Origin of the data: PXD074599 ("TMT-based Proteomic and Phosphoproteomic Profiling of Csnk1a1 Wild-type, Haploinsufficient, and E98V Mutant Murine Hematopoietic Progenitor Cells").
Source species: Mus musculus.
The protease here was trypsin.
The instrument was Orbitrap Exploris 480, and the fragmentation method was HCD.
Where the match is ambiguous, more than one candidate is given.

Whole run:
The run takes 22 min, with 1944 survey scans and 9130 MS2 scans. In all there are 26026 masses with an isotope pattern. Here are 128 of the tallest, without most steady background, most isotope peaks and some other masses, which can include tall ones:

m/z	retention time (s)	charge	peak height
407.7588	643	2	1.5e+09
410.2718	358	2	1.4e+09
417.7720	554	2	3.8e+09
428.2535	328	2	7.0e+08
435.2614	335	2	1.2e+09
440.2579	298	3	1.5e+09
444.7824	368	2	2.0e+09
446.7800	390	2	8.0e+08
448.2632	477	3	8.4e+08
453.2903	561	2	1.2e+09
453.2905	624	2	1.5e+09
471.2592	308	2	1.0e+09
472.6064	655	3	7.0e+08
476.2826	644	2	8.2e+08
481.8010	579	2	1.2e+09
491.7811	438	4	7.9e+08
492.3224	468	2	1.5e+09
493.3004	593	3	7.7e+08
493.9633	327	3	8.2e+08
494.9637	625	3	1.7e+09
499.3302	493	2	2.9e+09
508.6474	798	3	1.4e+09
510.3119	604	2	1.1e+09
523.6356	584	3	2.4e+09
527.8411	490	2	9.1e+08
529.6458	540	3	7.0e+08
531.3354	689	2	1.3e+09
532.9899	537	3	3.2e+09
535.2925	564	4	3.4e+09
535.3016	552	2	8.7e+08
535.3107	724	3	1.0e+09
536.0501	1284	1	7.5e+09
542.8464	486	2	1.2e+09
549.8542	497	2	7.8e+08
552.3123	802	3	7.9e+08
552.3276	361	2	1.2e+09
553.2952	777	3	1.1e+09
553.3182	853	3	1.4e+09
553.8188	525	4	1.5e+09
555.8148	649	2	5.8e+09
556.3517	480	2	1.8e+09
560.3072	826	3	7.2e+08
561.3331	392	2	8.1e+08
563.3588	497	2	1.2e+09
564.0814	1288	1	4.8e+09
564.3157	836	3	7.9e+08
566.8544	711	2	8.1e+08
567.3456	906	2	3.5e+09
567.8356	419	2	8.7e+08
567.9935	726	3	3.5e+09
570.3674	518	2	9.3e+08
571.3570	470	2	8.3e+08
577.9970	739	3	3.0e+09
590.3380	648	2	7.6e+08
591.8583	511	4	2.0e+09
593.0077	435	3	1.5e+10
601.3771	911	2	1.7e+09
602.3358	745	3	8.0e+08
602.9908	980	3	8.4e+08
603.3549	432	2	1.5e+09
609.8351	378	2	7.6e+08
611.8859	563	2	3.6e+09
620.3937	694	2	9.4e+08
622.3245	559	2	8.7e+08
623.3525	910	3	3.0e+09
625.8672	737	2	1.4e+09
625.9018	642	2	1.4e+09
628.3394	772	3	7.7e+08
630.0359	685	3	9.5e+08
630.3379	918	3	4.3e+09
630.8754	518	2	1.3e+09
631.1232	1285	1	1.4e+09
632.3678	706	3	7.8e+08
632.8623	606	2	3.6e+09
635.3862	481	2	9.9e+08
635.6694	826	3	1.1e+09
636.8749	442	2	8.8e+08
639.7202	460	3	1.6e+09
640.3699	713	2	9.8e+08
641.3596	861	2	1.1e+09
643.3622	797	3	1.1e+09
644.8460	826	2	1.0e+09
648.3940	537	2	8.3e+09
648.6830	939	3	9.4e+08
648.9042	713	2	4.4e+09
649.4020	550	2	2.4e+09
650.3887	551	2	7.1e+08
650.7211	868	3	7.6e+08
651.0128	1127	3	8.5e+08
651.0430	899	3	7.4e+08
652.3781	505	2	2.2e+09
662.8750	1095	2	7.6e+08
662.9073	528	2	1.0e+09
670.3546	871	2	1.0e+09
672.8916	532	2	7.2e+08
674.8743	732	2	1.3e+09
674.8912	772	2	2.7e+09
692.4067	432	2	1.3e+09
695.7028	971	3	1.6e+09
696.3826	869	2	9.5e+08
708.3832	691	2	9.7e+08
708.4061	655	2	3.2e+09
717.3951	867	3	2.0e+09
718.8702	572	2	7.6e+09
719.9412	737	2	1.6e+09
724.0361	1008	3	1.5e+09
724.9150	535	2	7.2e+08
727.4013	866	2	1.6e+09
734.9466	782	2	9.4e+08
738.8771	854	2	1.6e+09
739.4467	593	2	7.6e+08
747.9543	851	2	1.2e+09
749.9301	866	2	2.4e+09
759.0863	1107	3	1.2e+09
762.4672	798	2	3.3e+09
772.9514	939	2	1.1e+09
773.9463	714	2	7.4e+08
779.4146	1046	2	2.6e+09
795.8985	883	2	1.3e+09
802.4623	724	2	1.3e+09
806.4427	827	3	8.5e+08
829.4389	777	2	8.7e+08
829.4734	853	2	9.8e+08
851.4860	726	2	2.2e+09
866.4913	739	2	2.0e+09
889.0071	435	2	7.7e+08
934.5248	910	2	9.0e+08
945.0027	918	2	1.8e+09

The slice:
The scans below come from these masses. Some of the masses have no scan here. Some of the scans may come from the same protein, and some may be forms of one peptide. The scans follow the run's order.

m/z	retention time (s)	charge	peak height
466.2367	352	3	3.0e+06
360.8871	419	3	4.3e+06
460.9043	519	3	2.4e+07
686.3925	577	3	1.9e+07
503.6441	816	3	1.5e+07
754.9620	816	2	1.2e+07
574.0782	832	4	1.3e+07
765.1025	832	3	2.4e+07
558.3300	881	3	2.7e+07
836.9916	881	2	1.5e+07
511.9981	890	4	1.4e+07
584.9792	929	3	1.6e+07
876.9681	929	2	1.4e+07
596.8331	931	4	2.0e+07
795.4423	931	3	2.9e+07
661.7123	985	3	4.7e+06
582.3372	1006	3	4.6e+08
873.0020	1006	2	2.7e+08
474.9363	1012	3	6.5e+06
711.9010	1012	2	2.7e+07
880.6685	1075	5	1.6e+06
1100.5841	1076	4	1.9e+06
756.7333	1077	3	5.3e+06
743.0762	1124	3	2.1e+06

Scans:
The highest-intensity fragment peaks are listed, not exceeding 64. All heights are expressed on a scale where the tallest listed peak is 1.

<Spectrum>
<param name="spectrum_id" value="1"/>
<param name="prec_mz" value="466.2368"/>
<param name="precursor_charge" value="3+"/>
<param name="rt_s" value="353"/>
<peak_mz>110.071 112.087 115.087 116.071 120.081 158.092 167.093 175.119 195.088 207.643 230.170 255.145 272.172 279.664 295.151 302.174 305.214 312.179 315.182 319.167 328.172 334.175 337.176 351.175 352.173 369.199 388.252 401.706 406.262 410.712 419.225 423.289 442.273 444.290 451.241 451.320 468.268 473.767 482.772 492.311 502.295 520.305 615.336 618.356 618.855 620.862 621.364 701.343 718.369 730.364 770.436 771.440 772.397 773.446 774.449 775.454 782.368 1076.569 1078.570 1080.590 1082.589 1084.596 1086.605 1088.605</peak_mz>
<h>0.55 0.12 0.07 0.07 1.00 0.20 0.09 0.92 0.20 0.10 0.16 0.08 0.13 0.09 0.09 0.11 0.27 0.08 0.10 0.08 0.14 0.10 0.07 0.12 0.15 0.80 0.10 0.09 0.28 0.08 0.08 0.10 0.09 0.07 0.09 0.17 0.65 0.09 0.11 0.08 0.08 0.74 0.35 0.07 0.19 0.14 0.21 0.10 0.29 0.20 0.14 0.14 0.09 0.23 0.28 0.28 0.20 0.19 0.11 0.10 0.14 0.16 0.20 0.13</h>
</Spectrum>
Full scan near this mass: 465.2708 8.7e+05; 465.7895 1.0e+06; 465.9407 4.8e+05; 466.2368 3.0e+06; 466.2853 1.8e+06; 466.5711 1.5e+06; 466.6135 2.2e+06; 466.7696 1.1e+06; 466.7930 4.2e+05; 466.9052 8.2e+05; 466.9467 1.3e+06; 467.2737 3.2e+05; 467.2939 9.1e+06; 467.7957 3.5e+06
Fragment annotation:
175.12	y1
312.18	y2
369.20	y3
468.27	y4
615.34	y5
730.36	y6
406.26	b1
520.31	b2
782.37	b4
158.09	y1-NH3
295.15	y2-NH3
352.17	y3-NH3
451.24	y4-NH3
502.30	b2-H2O
718.37	b4-CH4SO
492.31	a2
167.09	internal-GH-CO
195.09	internal-GH
110.07	Imm-H
112.09	Imm-R-NH3
120.08	Imm-F
305.21	whole tag
First choice: [TMTpro]-TNM[Oxidation]DFVGHR
P(correct): 99%
Alternative assignments: n/a
Source protein: Protein HIRA (Hira, Q61666)

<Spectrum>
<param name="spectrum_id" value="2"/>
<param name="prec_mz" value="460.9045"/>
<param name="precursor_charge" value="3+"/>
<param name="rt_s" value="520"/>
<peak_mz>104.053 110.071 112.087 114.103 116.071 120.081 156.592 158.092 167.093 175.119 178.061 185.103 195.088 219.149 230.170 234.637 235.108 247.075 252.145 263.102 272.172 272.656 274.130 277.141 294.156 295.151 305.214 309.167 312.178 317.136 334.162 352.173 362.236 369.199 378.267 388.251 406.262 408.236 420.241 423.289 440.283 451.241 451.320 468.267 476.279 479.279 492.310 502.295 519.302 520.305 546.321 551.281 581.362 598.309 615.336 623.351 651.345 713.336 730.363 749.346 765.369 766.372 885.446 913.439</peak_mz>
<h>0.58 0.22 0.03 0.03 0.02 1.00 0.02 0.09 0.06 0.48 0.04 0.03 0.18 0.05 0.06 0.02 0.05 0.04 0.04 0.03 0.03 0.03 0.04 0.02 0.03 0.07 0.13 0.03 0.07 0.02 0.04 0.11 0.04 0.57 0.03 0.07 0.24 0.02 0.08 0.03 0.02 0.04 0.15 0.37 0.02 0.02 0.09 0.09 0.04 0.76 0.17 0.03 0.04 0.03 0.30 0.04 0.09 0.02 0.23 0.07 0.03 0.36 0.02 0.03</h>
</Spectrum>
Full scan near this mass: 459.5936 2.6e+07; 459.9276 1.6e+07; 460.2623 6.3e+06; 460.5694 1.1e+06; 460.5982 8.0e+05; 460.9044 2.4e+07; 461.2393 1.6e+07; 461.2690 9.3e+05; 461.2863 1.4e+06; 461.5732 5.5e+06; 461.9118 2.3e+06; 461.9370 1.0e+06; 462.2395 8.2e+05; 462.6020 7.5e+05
Against scan 1, the neutral mass is about 16.00 Da lighter. Shared peaks include scan 1's b1, b2, y1, y2, y3, y4, y5 and y6. Shifted by that mass: that scan's b4 to 766.37.
Fragment annotation:
175.12	y1
312.18	y2
156.59	y2++
369.20	y3
185.10	y3++
468.27	y4
234.64	y4++
615.34	y5
730.36	y6
406.26	b1
520.31	b2
651.35	b3
766.37	b4
913.44	b5
158.09	y1-NH3
295.15	y2-NH3
352.17	y3-NH3
451.24	y4-NH3
598.31	y5-NH3
713.34	y6-NH3
502.30	b2-H2O
749.35	b4-NH3
378.27	a1
492.31	a2
623.35	a3
885.45	a5
167.09	internal-GH-CO
195.09	internal-GH
235.11	internal-DF-CO
247.08	internal-MD
263.10	internal-DF
294.16	internal-VGH
104.05	Imm-M
110.07	Imm-H
112.09	Imm-R-NH3
120.08	Imm-F
305.21	whole tag
First choice: [TMTpro]-TNMDFVGHR
P(correct): 99%
Alternative assignments: n/a
Source protein: Protein HIRA (Hira, Q61666)

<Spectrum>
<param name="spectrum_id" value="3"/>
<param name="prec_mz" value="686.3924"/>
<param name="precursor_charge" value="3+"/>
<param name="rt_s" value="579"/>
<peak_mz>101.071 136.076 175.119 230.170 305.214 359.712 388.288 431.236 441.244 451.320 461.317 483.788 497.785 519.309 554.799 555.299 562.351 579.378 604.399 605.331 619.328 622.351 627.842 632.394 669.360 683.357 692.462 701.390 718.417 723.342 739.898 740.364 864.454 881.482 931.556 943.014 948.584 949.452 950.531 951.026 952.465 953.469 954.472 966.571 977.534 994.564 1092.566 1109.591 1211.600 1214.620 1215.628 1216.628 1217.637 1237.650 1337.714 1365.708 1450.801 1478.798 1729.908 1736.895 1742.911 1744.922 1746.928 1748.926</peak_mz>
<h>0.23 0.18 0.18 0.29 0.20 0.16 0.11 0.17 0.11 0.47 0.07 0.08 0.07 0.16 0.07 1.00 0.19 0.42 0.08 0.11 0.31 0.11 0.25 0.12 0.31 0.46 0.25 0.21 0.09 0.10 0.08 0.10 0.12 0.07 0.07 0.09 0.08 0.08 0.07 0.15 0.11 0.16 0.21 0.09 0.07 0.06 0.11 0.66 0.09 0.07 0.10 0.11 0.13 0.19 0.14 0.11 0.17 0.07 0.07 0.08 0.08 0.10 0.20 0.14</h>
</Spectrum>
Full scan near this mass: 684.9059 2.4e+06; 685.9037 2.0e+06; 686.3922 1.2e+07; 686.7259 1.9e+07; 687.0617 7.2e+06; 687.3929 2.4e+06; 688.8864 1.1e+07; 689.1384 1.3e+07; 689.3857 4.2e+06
Fragment annotation:
451.32	y1
579.38	y2
692.46	y3
948.58	y5
461.32	b1
718.42	b3
359.71	b3++
881.48	b4
441.24	b4++
994.56	b5
497.79	b5++
1109.59	b6
555.30	b6++
1237.65	b7
619.33	b7++
1365.71	b8
683.36	b8++
1478.80	b9
739.90	b9++
562.35	y2-NH3
931.56	y5-NH3
701.39	b3-NH3
864.45	b4-NH3
977.53	b5-NH3
1092.57	b6-NH3
966.57	a5
1337.71	a8
1450.80	a9
101.07	Imm-Q
136.08	Imm-Y
305.21	whole tag
First choice: [TMTpro]-RQEYLDQQLQK[TMTpro]
P(correct): 99%
Alternative assignments: n/a
Source protein: Kinesin family member 13B (Kif13b, A0A286YCV9)

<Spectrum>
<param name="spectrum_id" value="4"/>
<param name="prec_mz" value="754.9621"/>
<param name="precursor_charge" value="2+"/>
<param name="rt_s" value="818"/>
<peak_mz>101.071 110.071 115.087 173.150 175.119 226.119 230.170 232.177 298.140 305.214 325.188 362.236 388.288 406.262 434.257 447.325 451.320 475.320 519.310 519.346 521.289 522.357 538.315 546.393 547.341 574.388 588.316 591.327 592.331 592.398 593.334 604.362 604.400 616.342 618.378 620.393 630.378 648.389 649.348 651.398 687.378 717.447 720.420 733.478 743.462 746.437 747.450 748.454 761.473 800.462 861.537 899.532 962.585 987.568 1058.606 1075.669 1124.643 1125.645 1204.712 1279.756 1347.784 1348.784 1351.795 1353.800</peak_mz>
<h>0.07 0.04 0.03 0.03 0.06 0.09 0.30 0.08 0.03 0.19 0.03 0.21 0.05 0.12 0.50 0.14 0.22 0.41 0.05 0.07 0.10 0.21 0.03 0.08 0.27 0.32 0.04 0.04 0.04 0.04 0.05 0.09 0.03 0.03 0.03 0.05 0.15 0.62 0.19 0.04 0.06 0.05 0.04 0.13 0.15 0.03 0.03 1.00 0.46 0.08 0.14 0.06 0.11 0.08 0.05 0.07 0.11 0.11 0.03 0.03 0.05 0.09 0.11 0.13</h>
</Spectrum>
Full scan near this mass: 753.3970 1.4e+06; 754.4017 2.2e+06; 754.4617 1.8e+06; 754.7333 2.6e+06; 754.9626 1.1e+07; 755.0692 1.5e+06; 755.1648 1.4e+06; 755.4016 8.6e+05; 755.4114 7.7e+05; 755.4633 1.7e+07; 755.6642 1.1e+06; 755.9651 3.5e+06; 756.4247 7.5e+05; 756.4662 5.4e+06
Fragment annotation:
451.32	y1
522.36	y2
651.40	y3
748.45	y4
861.54	y5
962.59	y6
1075.67	y7
434.26	b1
547.34	b2
648.39	b3
761.47	b4
987.57	b6
1058.61	b7
630.38	b3-H2O
743.46	b4-H2O
406.26	a1
519.35	a2
620.39	a3
733.48	a4
298.14	internal-PEA
305.21	whole tag
First choice: [TMTpro]-EITLPEAK[TMTpro]
P(correct): 99%
Alternative assignments: n/a
Source protein: Poly(A) RNA polymerase GLD2 (Tent2, Q91YI6)

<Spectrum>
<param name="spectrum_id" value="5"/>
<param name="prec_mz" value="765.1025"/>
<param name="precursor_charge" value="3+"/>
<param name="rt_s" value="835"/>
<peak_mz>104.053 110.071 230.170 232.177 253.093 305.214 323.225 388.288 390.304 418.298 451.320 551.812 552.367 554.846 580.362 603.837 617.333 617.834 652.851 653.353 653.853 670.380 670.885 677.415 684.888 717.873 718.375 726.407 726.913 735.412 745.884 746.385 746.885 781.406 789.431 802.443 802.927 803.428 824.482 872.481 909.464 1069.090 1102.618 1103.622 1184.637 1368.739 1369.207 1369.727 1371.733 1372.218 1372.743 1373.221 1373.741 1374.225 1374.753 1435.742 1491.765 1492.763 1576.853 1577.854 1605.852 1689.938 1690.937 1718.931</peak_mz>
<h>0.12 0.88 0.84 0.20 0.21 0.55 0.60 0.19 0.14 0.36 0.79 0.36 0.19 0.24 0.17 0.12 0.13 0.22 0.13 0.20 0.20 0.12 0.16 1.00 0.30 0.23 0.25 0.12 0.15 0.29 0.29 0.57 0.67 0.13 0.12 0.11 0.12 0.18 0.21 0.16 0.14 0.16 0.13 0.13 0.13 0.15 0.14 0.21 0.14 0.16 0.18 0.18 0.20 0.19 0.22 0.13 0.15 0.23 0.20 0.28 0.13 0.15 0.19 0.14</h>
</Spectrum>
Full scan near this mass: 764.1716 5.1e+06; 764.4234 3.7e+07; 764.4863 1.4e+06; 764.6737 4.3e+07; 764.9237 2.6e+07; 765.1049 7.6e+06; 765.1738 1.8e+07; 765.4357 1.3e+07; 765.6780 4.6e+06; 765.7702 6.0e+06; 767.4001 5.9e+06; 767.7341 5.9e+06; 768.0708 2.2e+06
Fragment annotation:
451.32	y1
580.36	y2
677.42	y3
824.48	y4
418.30	b1
554.85	b4++
684.89	b6++
735.41	b7++
726.41	b7-H2O++
390.30	a1
104.05	Imm-M
305.21	whole tag
726.91	b7-H2O++ 13C
First choice: [TMTpro]-IK[TMTpro]EEMETFPEK[TMTpro]
P(correct): 99%
Alternative assignments: n/a
Source protein: Proteasome assembly chaperone 4 (Psmg4, P0C7N9)

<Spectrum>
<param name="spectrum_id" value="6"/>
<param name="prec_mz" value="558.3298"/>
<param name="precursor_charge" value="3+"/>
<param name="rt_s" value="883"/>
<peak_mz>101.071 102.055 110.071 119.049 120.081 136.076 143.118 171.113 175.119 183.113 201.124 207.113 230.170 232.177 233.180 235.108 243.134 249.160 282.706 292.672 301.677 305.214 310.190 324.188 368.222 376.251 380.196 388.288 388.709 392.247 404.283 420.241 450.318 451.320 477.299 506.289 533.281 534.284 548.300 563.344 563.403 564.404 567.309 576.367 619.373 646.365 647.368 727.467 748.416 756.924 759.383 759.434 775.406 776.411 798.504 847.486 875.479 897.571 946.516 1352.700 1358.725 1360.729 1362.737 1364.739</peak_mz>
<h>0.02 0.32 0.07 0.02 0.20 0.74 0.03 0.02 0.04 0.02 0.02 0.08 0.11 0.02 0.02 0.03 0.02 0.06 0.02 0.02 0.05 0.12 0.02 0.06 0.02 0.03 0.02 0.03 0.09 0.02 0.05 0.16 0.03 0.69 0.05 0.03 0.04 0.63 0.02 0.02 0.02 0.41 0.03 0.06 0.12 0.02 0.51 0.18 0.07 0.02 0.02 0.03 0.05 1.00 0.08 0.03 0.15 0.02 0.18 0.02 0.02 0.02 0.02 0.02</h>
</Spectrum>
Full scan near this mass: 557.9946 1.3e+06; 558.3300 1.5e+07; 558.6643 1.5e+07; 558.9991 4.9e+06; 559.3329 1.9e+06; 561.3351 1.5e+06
Fragment annotation:
451.32	y1
564.40	y2
282.71	y2++
727.47	y3
798.50	y4
897.57	y5
420.24	b1
534.28	b2
647.37	b3
776.41	b4
875.48	b5
946.52	b6
759.38	b4-NH3
392.25	a1
506.29	a2
619.37	a3
748.42	a4
847.49	a5
143.12	internal-VA-CO
171.11	internal-VA
207.11	internal-AY-CO
235.11	internal-AY
243.13	internal-IE
102.06	Imm-E
136.08	Imm-Y
305.21	whole tag
First choice: [TMTpro]-DNIEVAYLK[TMTpro]
P(correct): 99%
Alternative assignments: n/a
Source protein: Insulin-degrading enzyme (Ide, Q9JHR7)

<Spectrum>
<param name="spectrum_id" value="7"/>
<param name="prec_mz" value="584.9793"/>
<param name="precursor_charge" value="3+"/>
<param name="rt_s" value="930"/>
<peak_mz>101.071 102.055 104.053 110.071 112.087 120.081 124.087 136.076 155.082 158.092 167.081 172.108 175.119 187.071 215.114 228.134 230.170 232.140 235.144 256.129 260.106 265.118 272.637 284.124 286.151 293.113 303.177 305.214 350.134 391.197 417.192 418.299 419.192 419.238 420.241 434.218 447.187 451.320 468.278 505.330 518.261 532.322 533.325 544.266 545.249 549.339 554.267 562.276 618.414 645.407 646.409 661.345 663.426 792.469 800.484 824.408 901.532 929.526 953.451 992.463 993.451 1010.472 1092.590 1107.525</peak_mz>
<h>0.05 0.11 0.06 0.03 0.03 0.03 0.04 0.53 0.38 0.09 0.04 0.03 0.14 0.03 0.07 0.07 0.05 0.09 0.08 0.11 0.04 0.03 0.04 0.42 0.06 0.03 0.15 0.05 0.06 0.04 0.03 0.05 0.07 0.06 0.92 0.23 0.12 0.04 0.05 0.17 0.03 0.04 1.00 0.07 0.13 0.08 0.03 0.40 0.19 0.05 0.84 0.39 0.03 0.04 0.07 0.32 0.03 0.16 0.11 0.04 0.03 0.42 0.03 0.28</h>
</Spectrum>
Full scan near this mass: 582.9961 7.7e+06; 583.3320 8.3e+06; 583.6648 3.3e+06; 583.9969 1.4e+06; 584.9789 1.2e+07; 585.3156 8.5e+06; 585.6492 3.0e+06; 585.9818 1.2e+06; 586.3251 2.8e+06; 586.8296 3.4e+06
Fragment annotation:
175.12	y1
232.14	y2
303.18	y3
434.22	y4
562.28	y5
661.35	y6
824.41	y7
953.45	y8
1010.47	y9
1107.53	y10
554.27	y10++
420.24	b1
533.33	b2
646.41	b3
800.48	b5
929.53	b6
1092.59	b7
158.09	y1-NH3
215.11	y2-NH3
286.15	y3-NH3
417.19	y4-NH3
545.25	y5-NH3
992.46	y9-H2O
993.45	y9-NH3
505.33	a2
618.41	a3
901.53	a6
155.08	internal-PG
187.07	internal-GE
228.13	internal-VQ
260.11	internal-QM
265.12	internal-EY-CO
284.12	internal-PGE
293.11	internal-EY
350.13	internal-GEY
391.20	internal-YVQ
447.19	internal-PGEY
101.07	Imm-Q
102.06	Imm-E
104.05	Imm-M
112.09	Imm-R-NH3
136.08	Imm-Y
305.21	whole tag
First choice: [TMTpro]-DLLPGEYVQMAGR
P(correct): 99%
Alternative assignments: n/a
Source protein: Superkiller complex protein 2 (Skic2, Q6NZR5)

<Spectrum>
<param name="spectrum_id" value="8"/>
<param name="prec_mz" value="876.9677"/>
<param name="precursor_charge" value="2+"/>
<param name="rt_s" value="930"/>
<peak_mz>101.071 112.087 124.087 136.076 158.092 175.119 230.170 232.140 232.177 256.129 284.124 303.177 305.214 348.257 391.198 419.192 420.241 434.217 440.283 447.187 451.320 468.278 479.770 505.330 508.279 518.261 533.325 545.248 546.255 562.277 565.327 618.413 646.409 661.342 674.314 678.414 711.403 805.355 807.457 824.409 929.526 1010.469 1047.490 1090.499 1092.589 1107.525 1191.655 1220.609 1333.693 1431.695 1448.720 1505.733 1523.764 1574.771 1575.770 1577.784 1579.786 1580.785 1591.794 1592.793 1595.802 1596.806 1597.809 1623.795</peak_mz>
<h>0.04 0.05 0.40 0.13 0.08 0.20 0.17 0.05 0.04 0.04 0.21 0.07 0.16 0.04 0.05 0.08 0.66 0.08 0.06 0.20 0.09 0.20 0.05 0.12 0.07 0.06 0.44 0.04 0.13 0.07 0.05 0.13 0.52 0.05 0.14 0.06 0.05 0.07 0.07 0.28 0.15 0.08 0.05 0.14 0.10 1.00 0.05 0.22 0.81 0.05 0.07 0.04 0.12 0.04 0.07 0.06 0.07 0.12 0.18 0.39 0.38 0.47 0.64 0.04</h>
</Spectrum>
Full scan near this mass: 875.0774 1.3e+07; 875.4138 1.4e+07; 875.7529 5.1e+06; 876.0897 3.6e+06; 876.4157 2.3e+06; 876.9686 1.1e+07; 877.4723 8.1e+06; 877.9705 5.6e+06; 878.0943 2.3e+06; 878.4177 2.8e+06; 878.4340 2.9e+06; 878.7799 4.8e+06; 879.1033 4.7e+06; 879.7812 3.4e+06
Same neutral mass as scan 7, at another charge and at about the same time. Recurring here: that scan's y2, y3, y4, y5, y6, y7, y9 and y10.
Fragment annotation:
175.12	y1
232.14	y2
303.18	y3
434.22	y4
562.28	y5
661.34	y6
824.41	y7
1010.47	y9
1107.53	y10
1220.61	y11
1333.69	y12
420.24	b1
533.33	b2
646.41	b3
929.53	b6
1092.59	b7
1191.66	b8
158.09	y1-NH3
545.25	y5-NH3
1090.50	y10-NH3
505.33	a2
618.41	a3
284.12	internal-PGE
391.20	internal-YVQ
447.19	internal-PGEY
546.26	internal-PGEYV
674.31	internal-PGEYVQ
101.07	Imm-Q
112.09	Imm-R-NH3
136.08	Imm-Y
305.21	whole tag
First choice: [TMTpro]-DLLPGEYVQMAGR
P(correct): 99%
Alternative assignments: n/a
Source protein: Superkiller complex protein 2 (Skic2, Q6NZR5)

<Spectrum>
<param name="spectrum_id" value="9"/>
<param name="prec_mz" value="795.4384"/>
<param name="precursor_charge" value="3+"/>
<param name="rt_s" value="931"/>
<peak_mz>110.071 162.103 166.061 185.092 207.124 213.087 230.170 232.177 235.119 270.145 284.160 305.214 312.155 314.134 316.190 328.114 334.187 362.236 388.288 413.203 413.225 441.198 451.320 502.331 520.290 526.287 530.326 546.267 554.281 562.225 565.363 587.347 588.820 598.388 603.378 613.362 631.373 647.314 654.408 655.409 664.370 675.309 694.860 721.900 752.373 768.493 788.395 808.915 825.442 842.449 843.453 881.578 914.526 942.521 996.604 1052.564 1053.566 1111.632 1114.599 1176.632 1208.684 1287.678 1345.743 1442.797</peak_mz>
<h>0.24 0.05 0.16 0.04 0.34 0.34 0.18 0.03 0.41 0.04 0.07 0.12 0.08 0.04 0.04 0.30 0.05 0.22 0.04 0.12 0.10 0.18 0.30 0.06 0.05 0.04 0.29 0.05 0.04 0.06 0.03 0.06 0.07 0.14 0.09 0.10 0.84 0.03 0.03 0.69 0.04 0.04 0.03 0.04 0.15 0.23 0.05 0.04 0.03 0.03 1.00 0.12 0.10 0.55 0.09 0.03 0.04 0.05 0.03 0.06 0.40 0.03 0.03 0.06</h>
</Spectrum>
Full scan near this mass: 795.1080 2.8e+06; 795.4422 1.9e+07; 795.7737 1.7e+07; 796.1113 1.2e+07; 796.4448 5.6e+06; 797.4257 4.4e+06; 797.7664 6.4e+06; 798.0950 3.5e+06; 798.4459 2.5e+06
Fragment annotation:
451.32	y1
598.39	y2
655.41	y3
768.49	y4
881.58	y5
996.60	y6
1111.63	y7
1208.68	y8
1345.74	y9
1442.80	y10
721.90	y10++
362.24	b1
530.33	b3
631.37	b4
843.45	b6
942.52	b7
1176.63	b9
588.82	b9++
694.86	b11++
752.37	b12++
808.92	b13++
664.37	y9-H2O++
613.36	b4-H2O
825.44	b6-H2O
502.33	a3
603.38	a4
914.53	a7
185.09	internal-PD-CO
207.12	internal-PH-CO
213.09	internal-PD
235.12	internal-PH
270.15	internal-PAT
312.16	internal-PDV
314.13	internal-TPD
328.11	internal-PDD
334.19	internal-VPH
413.20	internal-TPDV
441.20	internal-PDDL
546.27	internal-PDVPH
554.28	internal-PDDLI
562.23	internal-PHPDD
675.31	internal-PHPDDL
110.07	Imm-H
305.21	whole tag
First choice: [TMTpro]-GPATPDVPHPDDLIGFK[TMTpro]
P(correct): 99%
Alternative assignments: n/a
Source protein: Superkiller complex protein 2 (Skic2, Q6NZR5)

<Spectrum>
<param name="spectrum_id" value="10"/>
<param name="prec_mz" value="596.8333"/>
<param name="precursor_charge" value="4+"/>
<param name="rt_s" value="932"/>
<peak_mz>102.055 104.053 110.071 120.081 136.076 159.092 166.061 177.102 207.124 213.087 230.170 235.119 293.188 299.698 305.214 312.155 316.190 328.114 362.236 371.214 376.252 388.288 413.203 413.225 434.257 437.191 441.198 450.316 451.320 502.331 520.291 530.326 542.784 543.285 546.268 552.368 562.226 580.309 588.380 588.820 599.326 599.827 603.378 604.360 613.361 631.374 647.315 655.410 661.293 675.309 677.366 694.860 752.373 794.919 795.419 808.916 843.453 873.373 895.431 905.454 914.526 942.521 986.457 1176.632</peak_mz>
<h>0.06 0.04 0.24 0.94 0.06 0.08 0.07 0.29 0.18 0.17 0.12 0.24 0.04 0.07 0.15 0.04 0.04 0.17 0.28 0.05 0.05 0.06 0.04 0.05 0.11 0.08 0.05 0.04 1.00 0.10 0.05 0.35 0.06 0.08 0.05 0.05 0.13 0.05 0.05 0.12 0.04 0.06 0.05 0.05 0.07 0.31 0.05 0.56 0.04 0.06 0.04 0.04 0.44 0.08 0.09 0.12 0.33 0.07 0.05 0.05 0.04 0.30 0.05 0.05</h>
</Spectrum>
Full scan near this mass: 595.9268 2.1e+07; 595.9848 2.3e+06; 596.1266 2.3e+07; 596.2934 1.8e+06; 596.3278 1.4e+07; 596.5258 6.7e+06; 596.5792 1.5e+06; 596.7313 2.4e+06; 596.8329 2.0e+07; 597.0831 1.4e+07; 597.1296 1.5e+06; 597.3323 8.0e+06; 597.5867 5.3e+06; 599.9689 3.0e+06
Same neutral mass as scan 9, at another charge and at about the same time. The peaks in common include that scan's b7, b9, b9++, b11++, b12++, b13++, y1 and y3.
Fragment annotation:
451.32	y1
299.70	y2++
655.41	y3
362.24	b1
530.33	b3
631.37	b4
843.45	b6
942.52	b7
1176.63	b9
588.82	b9++
694.86	b11++
752.37	b12++
808.92	b13++
613.36	b4-H2O
502.33	a3
603.38	a4
914.53	a7
207.12	internal-PH-CO
213.09	internal-PD
235.12	internal-PH
312.16	internal-PDV
328.11	internal-PDD
413.20	internal-TPDV
441.20	internal-PDDL
546.27	internal-PDVPH
562.23	internal-PHPDD
675.31	internal-PHPDDL
110.07	Imm-H
120.08	Imm-F
305.21	whole tag
First choice: [TMTpro]-GPATPDVPHPDDLIGFK[TMTpro]
P(correct): 99%
Alternative assignments: n/a
Source protein: Superkiller complex protein 2 (Skic2, Q6NZR5)

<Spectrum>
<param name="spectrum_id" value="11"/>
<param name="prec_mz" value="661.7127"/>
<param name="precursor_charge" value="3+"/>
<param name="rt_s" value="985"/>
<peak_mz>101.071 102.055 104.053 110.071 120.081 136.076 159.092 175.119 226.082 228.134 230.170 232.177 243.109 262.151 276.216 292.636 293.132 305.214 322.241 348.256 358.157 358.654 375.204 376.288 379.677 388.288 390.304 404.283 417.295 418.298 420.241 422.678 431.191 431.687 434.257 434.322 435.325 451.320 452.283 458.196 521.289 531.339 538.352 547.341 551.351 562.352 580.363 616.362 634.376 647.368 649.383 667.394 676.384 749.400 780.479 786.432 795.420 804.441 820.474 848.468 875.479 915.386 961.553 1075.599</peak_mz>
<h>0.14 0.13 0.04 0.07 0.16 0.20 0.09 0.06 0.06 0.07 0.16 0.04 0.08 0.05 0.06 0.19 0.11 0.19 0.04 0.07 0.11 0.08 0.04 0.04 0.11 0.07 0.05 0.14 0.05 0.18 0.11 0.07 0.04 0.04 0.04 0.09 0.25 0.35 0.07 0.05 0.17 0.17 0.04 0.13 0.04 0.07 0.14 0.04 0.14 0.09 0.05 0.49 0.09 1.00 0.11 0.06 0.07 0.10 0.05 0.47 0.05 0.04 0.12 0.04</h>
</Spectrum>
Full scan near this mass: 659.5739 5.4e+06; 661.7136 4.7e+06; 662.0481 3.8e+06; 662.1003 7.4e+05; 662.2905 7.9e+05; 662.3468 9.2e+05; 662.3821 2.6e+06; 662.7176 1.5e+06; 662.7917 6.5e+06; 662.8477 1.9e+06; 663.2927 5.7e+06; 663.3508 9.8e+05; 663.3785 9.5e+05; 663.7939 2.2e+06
Fragment annotation:
451.32	y1
580.36	y2
667.39	y3
780.48	y4
420.24	b1
521.29	b2
634.38	b3
749.40	b4
848.47	b5
961.55	b6
1075.60	b7
562.35	y2-H2O
649.38	y3-H2O
616.36	b3-H2O
820.47	a5
228.13	internal-LN
243.11	internal-NQ
101.07	Imm-Q
102.06	Imm-E
305.21	whole tag
First choice: [TMTpro]-DTIDVLNQISEK[TMTpro]
P(correct): 99%
Alternative assignments: n/a
Source protein: Centrosome-associated protein 350 (Cep350, E9Q309)

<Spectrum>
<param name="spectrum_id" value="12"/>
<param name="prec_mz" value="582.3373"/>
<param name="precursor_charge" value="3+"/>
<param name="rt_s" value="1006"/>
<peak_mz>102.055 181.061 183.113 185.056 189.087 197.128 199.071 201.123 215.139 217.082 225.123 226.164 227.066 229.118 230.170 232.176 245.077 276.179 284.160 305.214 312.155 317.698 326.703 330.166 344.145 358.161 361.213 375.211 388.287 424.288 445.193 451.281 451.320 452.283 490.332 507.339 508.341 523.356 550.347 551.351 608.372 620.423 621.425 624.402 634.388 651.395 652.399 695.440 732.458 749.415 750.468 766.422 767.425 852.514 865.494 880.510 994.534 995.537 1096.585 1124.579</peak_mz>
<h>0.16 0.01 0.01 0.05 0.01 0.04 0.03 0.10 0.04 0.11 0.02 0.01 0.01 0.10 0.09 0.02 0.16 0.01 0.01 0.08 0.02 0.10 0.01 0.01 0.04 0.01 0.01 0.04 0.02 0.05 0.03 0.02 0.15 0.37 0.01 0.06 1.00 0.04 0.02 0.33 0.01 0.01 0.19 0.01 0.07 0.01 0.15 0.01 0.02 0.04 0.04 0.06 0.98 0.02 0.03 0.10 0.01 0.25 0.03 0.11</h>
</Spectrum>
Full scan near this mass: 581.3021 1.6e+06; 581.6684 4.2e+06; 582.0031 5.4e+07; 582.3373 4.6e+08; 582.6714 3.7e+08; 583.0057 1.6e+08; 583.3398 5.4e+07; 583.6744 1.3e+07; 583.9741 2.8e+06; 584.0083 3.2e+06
Fragment annotation:
451.32	y1
226.16	y1++
508.34	y2
621.43	y3
750.47	y4
865.49	y5
452.28	b1
551.35	b2
652.40	b3
767.43	b4
880.51	b5
995.54	b6
1124.58	b7
490.33	y2-H2O
732.46	y4-H2O
634.39	b3-H2O
749.42	b4-H2O
424.29	a1
523.36	a2
624.40	a3
852.51	a5
1096.59	a7
183.11	internal-VT-H2O
189.09	internal-TD-CO
199.07	internal-TD-H2O
201.12	internal-VT
217.08	internal-TD
227.07	internal-DE-H2O
229.12	internal-DI
245.08	internal-DE
312.16	internal-TDI-H2O
330.17	internal-TDI
344.15	internal-DID
358.16	internal-IDE
445.19	internal-TDID
102.06	Imm-E
305.21	whole tag
First choice: [TMTpro]-FVTDIDELGK[TMTpro]
P(correct): 99%
Alternative assignments: n/a
Source protein: Cyclin-dependent kinase 6 (Cdk6, Q64261)

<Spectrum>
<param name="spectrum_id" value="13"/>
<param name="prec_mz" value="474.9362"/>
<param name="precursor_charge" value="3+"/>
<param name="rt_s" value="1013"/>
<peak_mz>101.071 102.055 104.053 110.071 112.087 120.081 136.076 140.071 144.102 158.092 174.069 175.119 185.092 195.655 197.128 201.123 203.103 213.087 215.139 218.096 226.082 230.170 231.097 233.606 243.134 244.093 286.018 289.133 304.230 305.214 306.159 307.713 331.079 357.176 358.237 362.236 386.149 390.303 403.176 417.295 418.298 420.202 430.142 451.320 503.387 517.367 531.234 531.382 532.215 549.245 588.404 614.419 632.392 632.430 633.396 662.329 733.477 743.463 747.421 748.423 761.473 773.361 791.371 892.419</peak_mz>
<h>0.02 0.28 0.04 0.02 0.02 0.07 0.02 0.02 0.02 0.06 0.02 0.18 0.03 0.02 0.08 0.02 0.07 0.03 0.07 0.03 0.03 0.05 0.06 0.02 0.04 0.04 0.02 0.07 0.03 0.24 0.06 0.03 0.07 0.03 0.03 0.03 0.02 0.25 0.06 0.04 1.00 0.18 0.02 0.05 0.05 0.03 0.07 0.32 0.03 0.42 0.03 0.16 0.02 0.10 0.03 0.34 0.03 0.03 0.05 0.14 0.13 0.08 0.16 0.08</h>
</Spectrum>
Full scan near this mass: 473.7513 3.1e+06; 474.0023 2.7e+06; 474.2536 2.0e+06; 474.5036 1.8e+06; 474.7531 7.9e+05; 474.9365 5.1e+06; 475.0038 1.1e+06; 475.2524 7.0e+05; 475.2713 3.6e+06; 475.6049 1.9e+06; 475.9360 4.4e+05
Fragment annotation:
175.12	y1
306.16	y2
420.20	y3
549.25	y4
662.33	y5
791.37	y6
892.42	y7
418.30	b1
531.38	b2
632.43	b3
761.47	b4
158.09	y1-NH3
289.13	y2-NH3
403.18	y3-NH3
531.23	y4-H2O
532.22	y4-NH3
773.36	y6-H2O
614.42	b3-H2O
743.46	b4-H2O
390.30	a1
503.39	a2
733.48	a4
197.13	internal-IT-H2O
203.10	internal-TE-CO
213.09	internal-TE-H2O
215.14	internal-IT
226.08	internal-EN-H2O
231.10	internal-TE
243.13	internal-EI
244.09	internal-EN
357.18	internal-IEN
102.06	Imm-E
104.05	Imm-M
112.09	Imm-R-NH3
305.21	whole tag
First choice: [TMTpro]-LITEIENMR
P(correct): 99%
Alternative assignments: n/a
Source protein: Pre-mRNA-processing factor 39 (Prpf39, Q8K2Z2)

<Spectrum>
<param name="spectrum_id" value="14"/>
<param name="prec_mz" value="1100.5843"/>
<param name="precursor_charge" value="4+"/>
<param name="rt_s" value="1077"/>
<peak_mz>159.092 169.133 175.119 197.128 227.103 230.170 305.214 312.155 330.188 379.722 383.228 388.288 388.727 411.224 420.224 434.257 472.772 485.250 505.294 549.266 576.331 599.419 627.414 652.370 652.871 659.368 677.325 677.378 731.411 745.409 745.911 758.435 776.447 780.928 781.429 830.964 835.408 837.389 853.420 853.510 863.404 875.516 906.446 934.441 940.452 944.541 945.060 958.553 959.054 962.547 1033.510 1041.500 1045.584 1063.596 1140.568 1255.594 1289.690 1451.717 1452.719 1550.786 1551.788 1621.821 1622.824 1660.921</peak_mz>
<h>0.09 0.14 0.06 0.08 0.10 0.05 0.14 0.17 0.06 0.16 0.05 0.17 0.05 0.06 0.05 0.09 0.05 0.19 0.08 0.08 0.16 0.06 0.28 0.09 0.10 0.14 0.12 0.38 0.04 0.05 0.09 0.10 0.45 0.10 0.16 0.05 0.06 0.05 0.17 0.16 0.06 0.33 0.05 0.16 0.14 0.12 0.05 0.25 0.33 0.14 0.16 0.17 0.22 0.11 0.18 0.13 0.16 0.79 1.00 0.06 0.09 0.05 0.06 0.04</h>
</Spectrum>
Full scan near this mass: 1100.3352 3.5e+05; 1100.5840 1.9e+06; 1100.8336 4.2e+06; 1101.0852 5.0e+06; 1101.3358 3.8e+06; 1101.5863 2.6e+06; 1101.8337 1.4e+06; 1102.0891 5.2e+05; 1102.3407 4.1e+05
Fragment annotation:
175.12	y1
485.25	y3
853.42	y7
940.45	y8
1041.50	y9
1140.57	y10
1255.59	y11
1451.72	y13
1550.79	y14
1621.82	y15
434.26	b1
505.29	b2
576.33	b3
677.38	b4
776.45	b5
875.52	b6
962.55	b7
1063.60	b8
1289.69	b10
958.55	b13++
835.41	y7-H2O
659.37	b4-H2O
758.44	b5-H2O
944.54	b7-H2O
1045.58	b8-H2O
169.13	internal-VP-CO
197.13	internal-VP
227.10	internal-PE
312.16	internal-PVD
411.22	internal-VPVD
420.22	internal-PPPQ
549.27	internal-PPPQE
627.41	internal-PPK[TMTpro]
677.33	internal-PPPQEQ
853.51	internal-PEPPK[TMTpro]
159.09	Imm-W
305.21	whole tag
959.05	b13++ 13C
1452.72	y13 13C
1551.79	y14 13C
1622.82	y15 13C
First choice: [TMTpro]-EAATVVSTPEPPK[TMTpro]PPPQEQWAVPVDVTSPVGDFYR
P(correct): 99%
Alternative assignments: n/a
Source protein: Superkiller complex protein 2 (Skic2, Q6NZR5)

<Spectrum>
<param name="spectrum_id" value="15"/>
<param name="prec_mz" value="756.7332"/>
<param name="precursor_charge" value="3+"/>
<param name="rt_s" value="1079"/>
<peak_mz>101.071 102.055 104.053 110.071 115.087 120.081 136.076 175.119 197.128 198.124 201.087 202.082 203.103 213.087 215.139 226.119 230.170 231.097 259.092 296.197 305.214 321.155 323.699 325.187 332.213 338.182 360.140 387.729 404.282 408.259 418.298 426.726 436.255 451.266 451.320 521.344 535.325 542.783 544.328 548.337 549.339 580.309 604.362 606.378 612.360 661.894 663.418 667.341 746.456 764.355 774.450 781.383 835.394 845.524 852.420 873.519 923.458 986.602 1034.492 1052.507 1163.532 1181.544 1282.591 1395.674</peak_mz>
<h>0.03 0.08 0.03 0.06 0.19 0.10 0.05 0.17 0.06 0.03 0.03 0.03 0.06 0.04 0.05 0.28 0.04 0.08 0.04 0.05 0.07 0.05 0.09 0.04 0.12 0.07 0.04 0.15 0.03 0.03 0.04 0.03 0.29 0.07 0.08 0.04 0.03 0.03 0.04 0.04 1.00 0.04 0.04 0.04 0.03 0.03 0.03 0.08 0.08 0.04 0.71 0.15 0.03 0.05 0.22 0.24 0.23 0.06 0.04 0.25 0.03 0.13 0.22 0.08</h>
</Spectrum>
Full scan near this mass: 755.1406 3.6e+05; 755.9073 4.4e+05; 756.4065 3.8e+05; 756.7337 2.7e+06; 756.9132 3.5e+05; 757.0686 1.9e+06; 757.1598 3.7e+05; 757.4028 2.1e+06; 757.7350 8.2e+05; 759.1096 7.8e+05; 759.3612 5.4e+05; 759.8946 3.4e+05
Fragment annotation:
175.12	y1
338.18	y2
451.27	y3
580.31	y4
667.34	y5
781.38	y6
852.42	y7
923.46	y8
1052.51	y9
1181.54	y10
1282.59	y11
1395.67	y12
436.26	b1
549.34	b2
774.45	b4
873.52	b5
986.60	b6
321.16	y2-NH3
764.36	y6-NH3
835.39	y7-NH3
1034.49	y9-H2O
1163.53	y10-H2O
408.26	a1
521.34	a2
746.46	a4
845.52	a5
197.13	internal-LT-H2O
198.12	internal-PQ-CO
201.09	internal-EA
202.08	internal-NS
203.10	internal-TE-CO
213.09	internal-TE-H2O
215.14	internal-LT
226.12	internal-PQ
231.10	internal-TE
259.09	internal-EE
325.19	internal-PQV
360.14	internal-TEE
101.07	Imm-Q
102.06	Imm-E
104.05	Imm-M
136.08	Imm-Y
305.21	whole tag
First choice: [TMTpro]-MLPQVLTEEAANSEIYR
P(correct): 99%
Alternative assignments: n/a
Source protein: Zinc finger protein ZFPM1 (Zfpm1, O35615)

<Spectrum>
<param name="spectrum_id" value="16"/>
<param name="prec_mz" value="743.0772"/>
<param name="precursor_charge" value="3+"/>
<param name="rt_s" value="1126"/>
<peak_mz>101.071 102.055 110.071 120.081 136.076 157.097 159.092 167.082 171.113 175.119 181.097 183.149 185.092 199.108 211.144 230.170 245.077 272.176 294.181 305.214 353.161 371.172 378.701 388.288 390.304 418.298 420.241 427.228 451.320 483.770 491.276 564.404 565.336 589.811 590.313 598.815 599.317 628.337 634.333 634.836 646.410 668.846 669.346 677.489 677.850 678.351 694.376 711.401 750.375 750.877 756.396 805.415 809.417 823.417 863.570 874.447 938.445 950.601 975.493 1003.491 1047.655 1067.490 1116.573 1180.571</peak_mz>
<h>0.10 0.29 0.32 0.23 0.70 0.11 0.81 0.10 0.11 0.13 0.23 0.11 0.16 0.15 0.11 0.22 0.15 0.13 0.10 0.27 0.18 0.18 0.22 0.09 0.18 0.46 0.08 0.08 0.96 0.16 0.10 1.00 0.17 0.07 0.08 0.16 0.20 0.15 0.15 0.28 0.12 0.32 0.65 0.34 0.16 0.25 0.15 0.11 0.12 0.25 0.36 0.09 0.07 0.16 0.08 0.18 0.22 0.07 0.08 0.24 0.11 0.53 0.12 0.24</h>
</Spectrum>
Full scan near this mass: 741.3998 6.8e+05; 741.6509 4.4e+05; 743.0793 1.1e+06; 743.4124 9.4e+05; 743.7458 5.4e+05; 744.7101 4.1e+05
Fragment annotation:
451.32	y1
564.40	y2
677.49	y3
863.57	y4
950.60	y5
1047.66	y6
418.30	b1
565.34	b2
694.38	b3
823.42	b4
938.45	b5
1067.49	b6
1180.57	b7
805.42	b4-H2O
874.45	b5-CH4SO
1003.49	b6-CH4SO
1116.57	b7-CH4SO
390.30	a1
353.16	internal-PSW-H2O
371.17	internal-PSW
102.06	Imm-E
159.09	Imm-W
305.21	whole tag
First choice: [TMTpro]-LM[Oxidation]EEDELPSWIIK[TMTpro]
P(correct): 99%
Alternative assignments: n/a
Source protein: SWI/SNF-related matrix-associated actin-dependent regulator of chromatin subfamily A member 2 (Smarca2, Q6DIC0) (or a close relative)

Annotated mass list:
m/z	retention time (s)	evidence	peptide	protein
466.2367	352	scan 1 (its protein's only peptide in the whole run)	[TMTpro]-TNM[Oxidation]DFVGHR	Hira (rests on one peptide)
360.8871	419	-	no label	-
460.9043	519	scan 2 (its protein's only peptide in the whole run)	[TMTpro]-TNMDFVGHR	Hira (rests on one peptide)
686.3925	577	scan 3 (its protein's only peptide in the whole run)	[TMTpro]-RQEYLDQQLQK[TMTpro]	Kif13b (rests on one peptide)
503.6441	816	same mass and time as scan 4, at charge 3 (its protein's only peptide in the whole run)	[TMTpro]-EITLPEAK[TMTpro]	Tent2 (rests on one peptide)
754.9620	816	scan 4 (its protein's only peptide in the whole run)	[TMTpro]-EITLPEAK[TMTpro]	Tent2 (rests on one peptide)
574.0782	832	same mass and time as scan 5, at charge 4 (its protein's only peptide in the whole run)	[TMTpro]-IK[TMTpro]EEMETFPEK[TMTpro]	Psmg4 (rests on one peptide)
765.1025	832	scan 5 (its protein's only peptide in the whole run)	[TMTpro]-IK[TMTpro]EEMETFPEK[TMTpro]	Psmg4 (rests on one peptide)
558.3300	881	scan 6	[TMTpro]-DNIEVAYLK[TMTpro]	Ide
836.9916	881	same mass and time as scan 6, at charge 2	[TMTpro]-DNIEVAYLK[TMTpro]	Ide
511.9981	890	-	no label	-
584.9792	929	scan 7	[TMTpro]-DLLPGEYVQMAGR	Skic2
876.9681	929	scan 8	[TMTpro]-DLLPGEYVQMAGR	Skic2
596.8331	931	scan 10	[TMTpro]-GPATPDVPHPDDLIGFK[TMTpro]	Skic2
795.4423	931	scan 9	[TMTpro]-GPATPDVPHPDDLIGFK[TMTpro]	Skic2
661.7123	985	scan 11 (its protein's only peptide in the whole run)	[TMTpro]-DTIDVLNQISEK[TMTpro]	Cep350 (rests on one peptide)
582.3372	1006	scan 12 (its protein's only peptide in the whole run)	[TMTpro]-FVTDIDELGK[TMTpro]	Cdk6 (rests on one peptide)
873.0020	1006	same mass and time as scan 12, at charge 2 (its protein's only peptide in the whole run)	[TMTpro]-FVTDIDELGK[TMTpro]	Cdk6 (rests on one peptide)
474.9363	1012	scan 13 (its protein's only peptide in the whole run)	[TMTpro]-LITEIENMR	Prpf39 (rests on one peptide)
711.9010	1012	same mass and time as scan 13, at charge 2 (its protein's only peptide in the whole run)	[TMTpro]-LITEIENMR	Prpf39 (rests on one peptide)
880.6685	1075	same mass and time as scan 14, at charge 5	[TMTpro]-EAATVVSTPEPPK[TMTpro]PPPQEQWAVPVDVTSPVGDFYR	Skic2
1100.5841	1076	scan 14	[TMTpro]-EAATVVSTPEPPK[TMTpro]PPPQEQWAVPVDVTSPVGDFYR	Skic2
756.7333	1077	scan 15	[TMTpro]-MLPQVLTEEAANSEIYR	Zfpm1
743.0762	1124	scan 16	[TMTpro]-LM[Oxidation]EEDELPSWIIK[TMTpro]	Smarca2 (or a close relative)

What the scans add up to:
- Scans 7, 8, 9, 10 and 14: 3 peptides of Superkiller complex protein 2 (Skic2, Q6NZR5). These scans cover residues 261-295, 688-700 and 887-903 of its 1244 residues.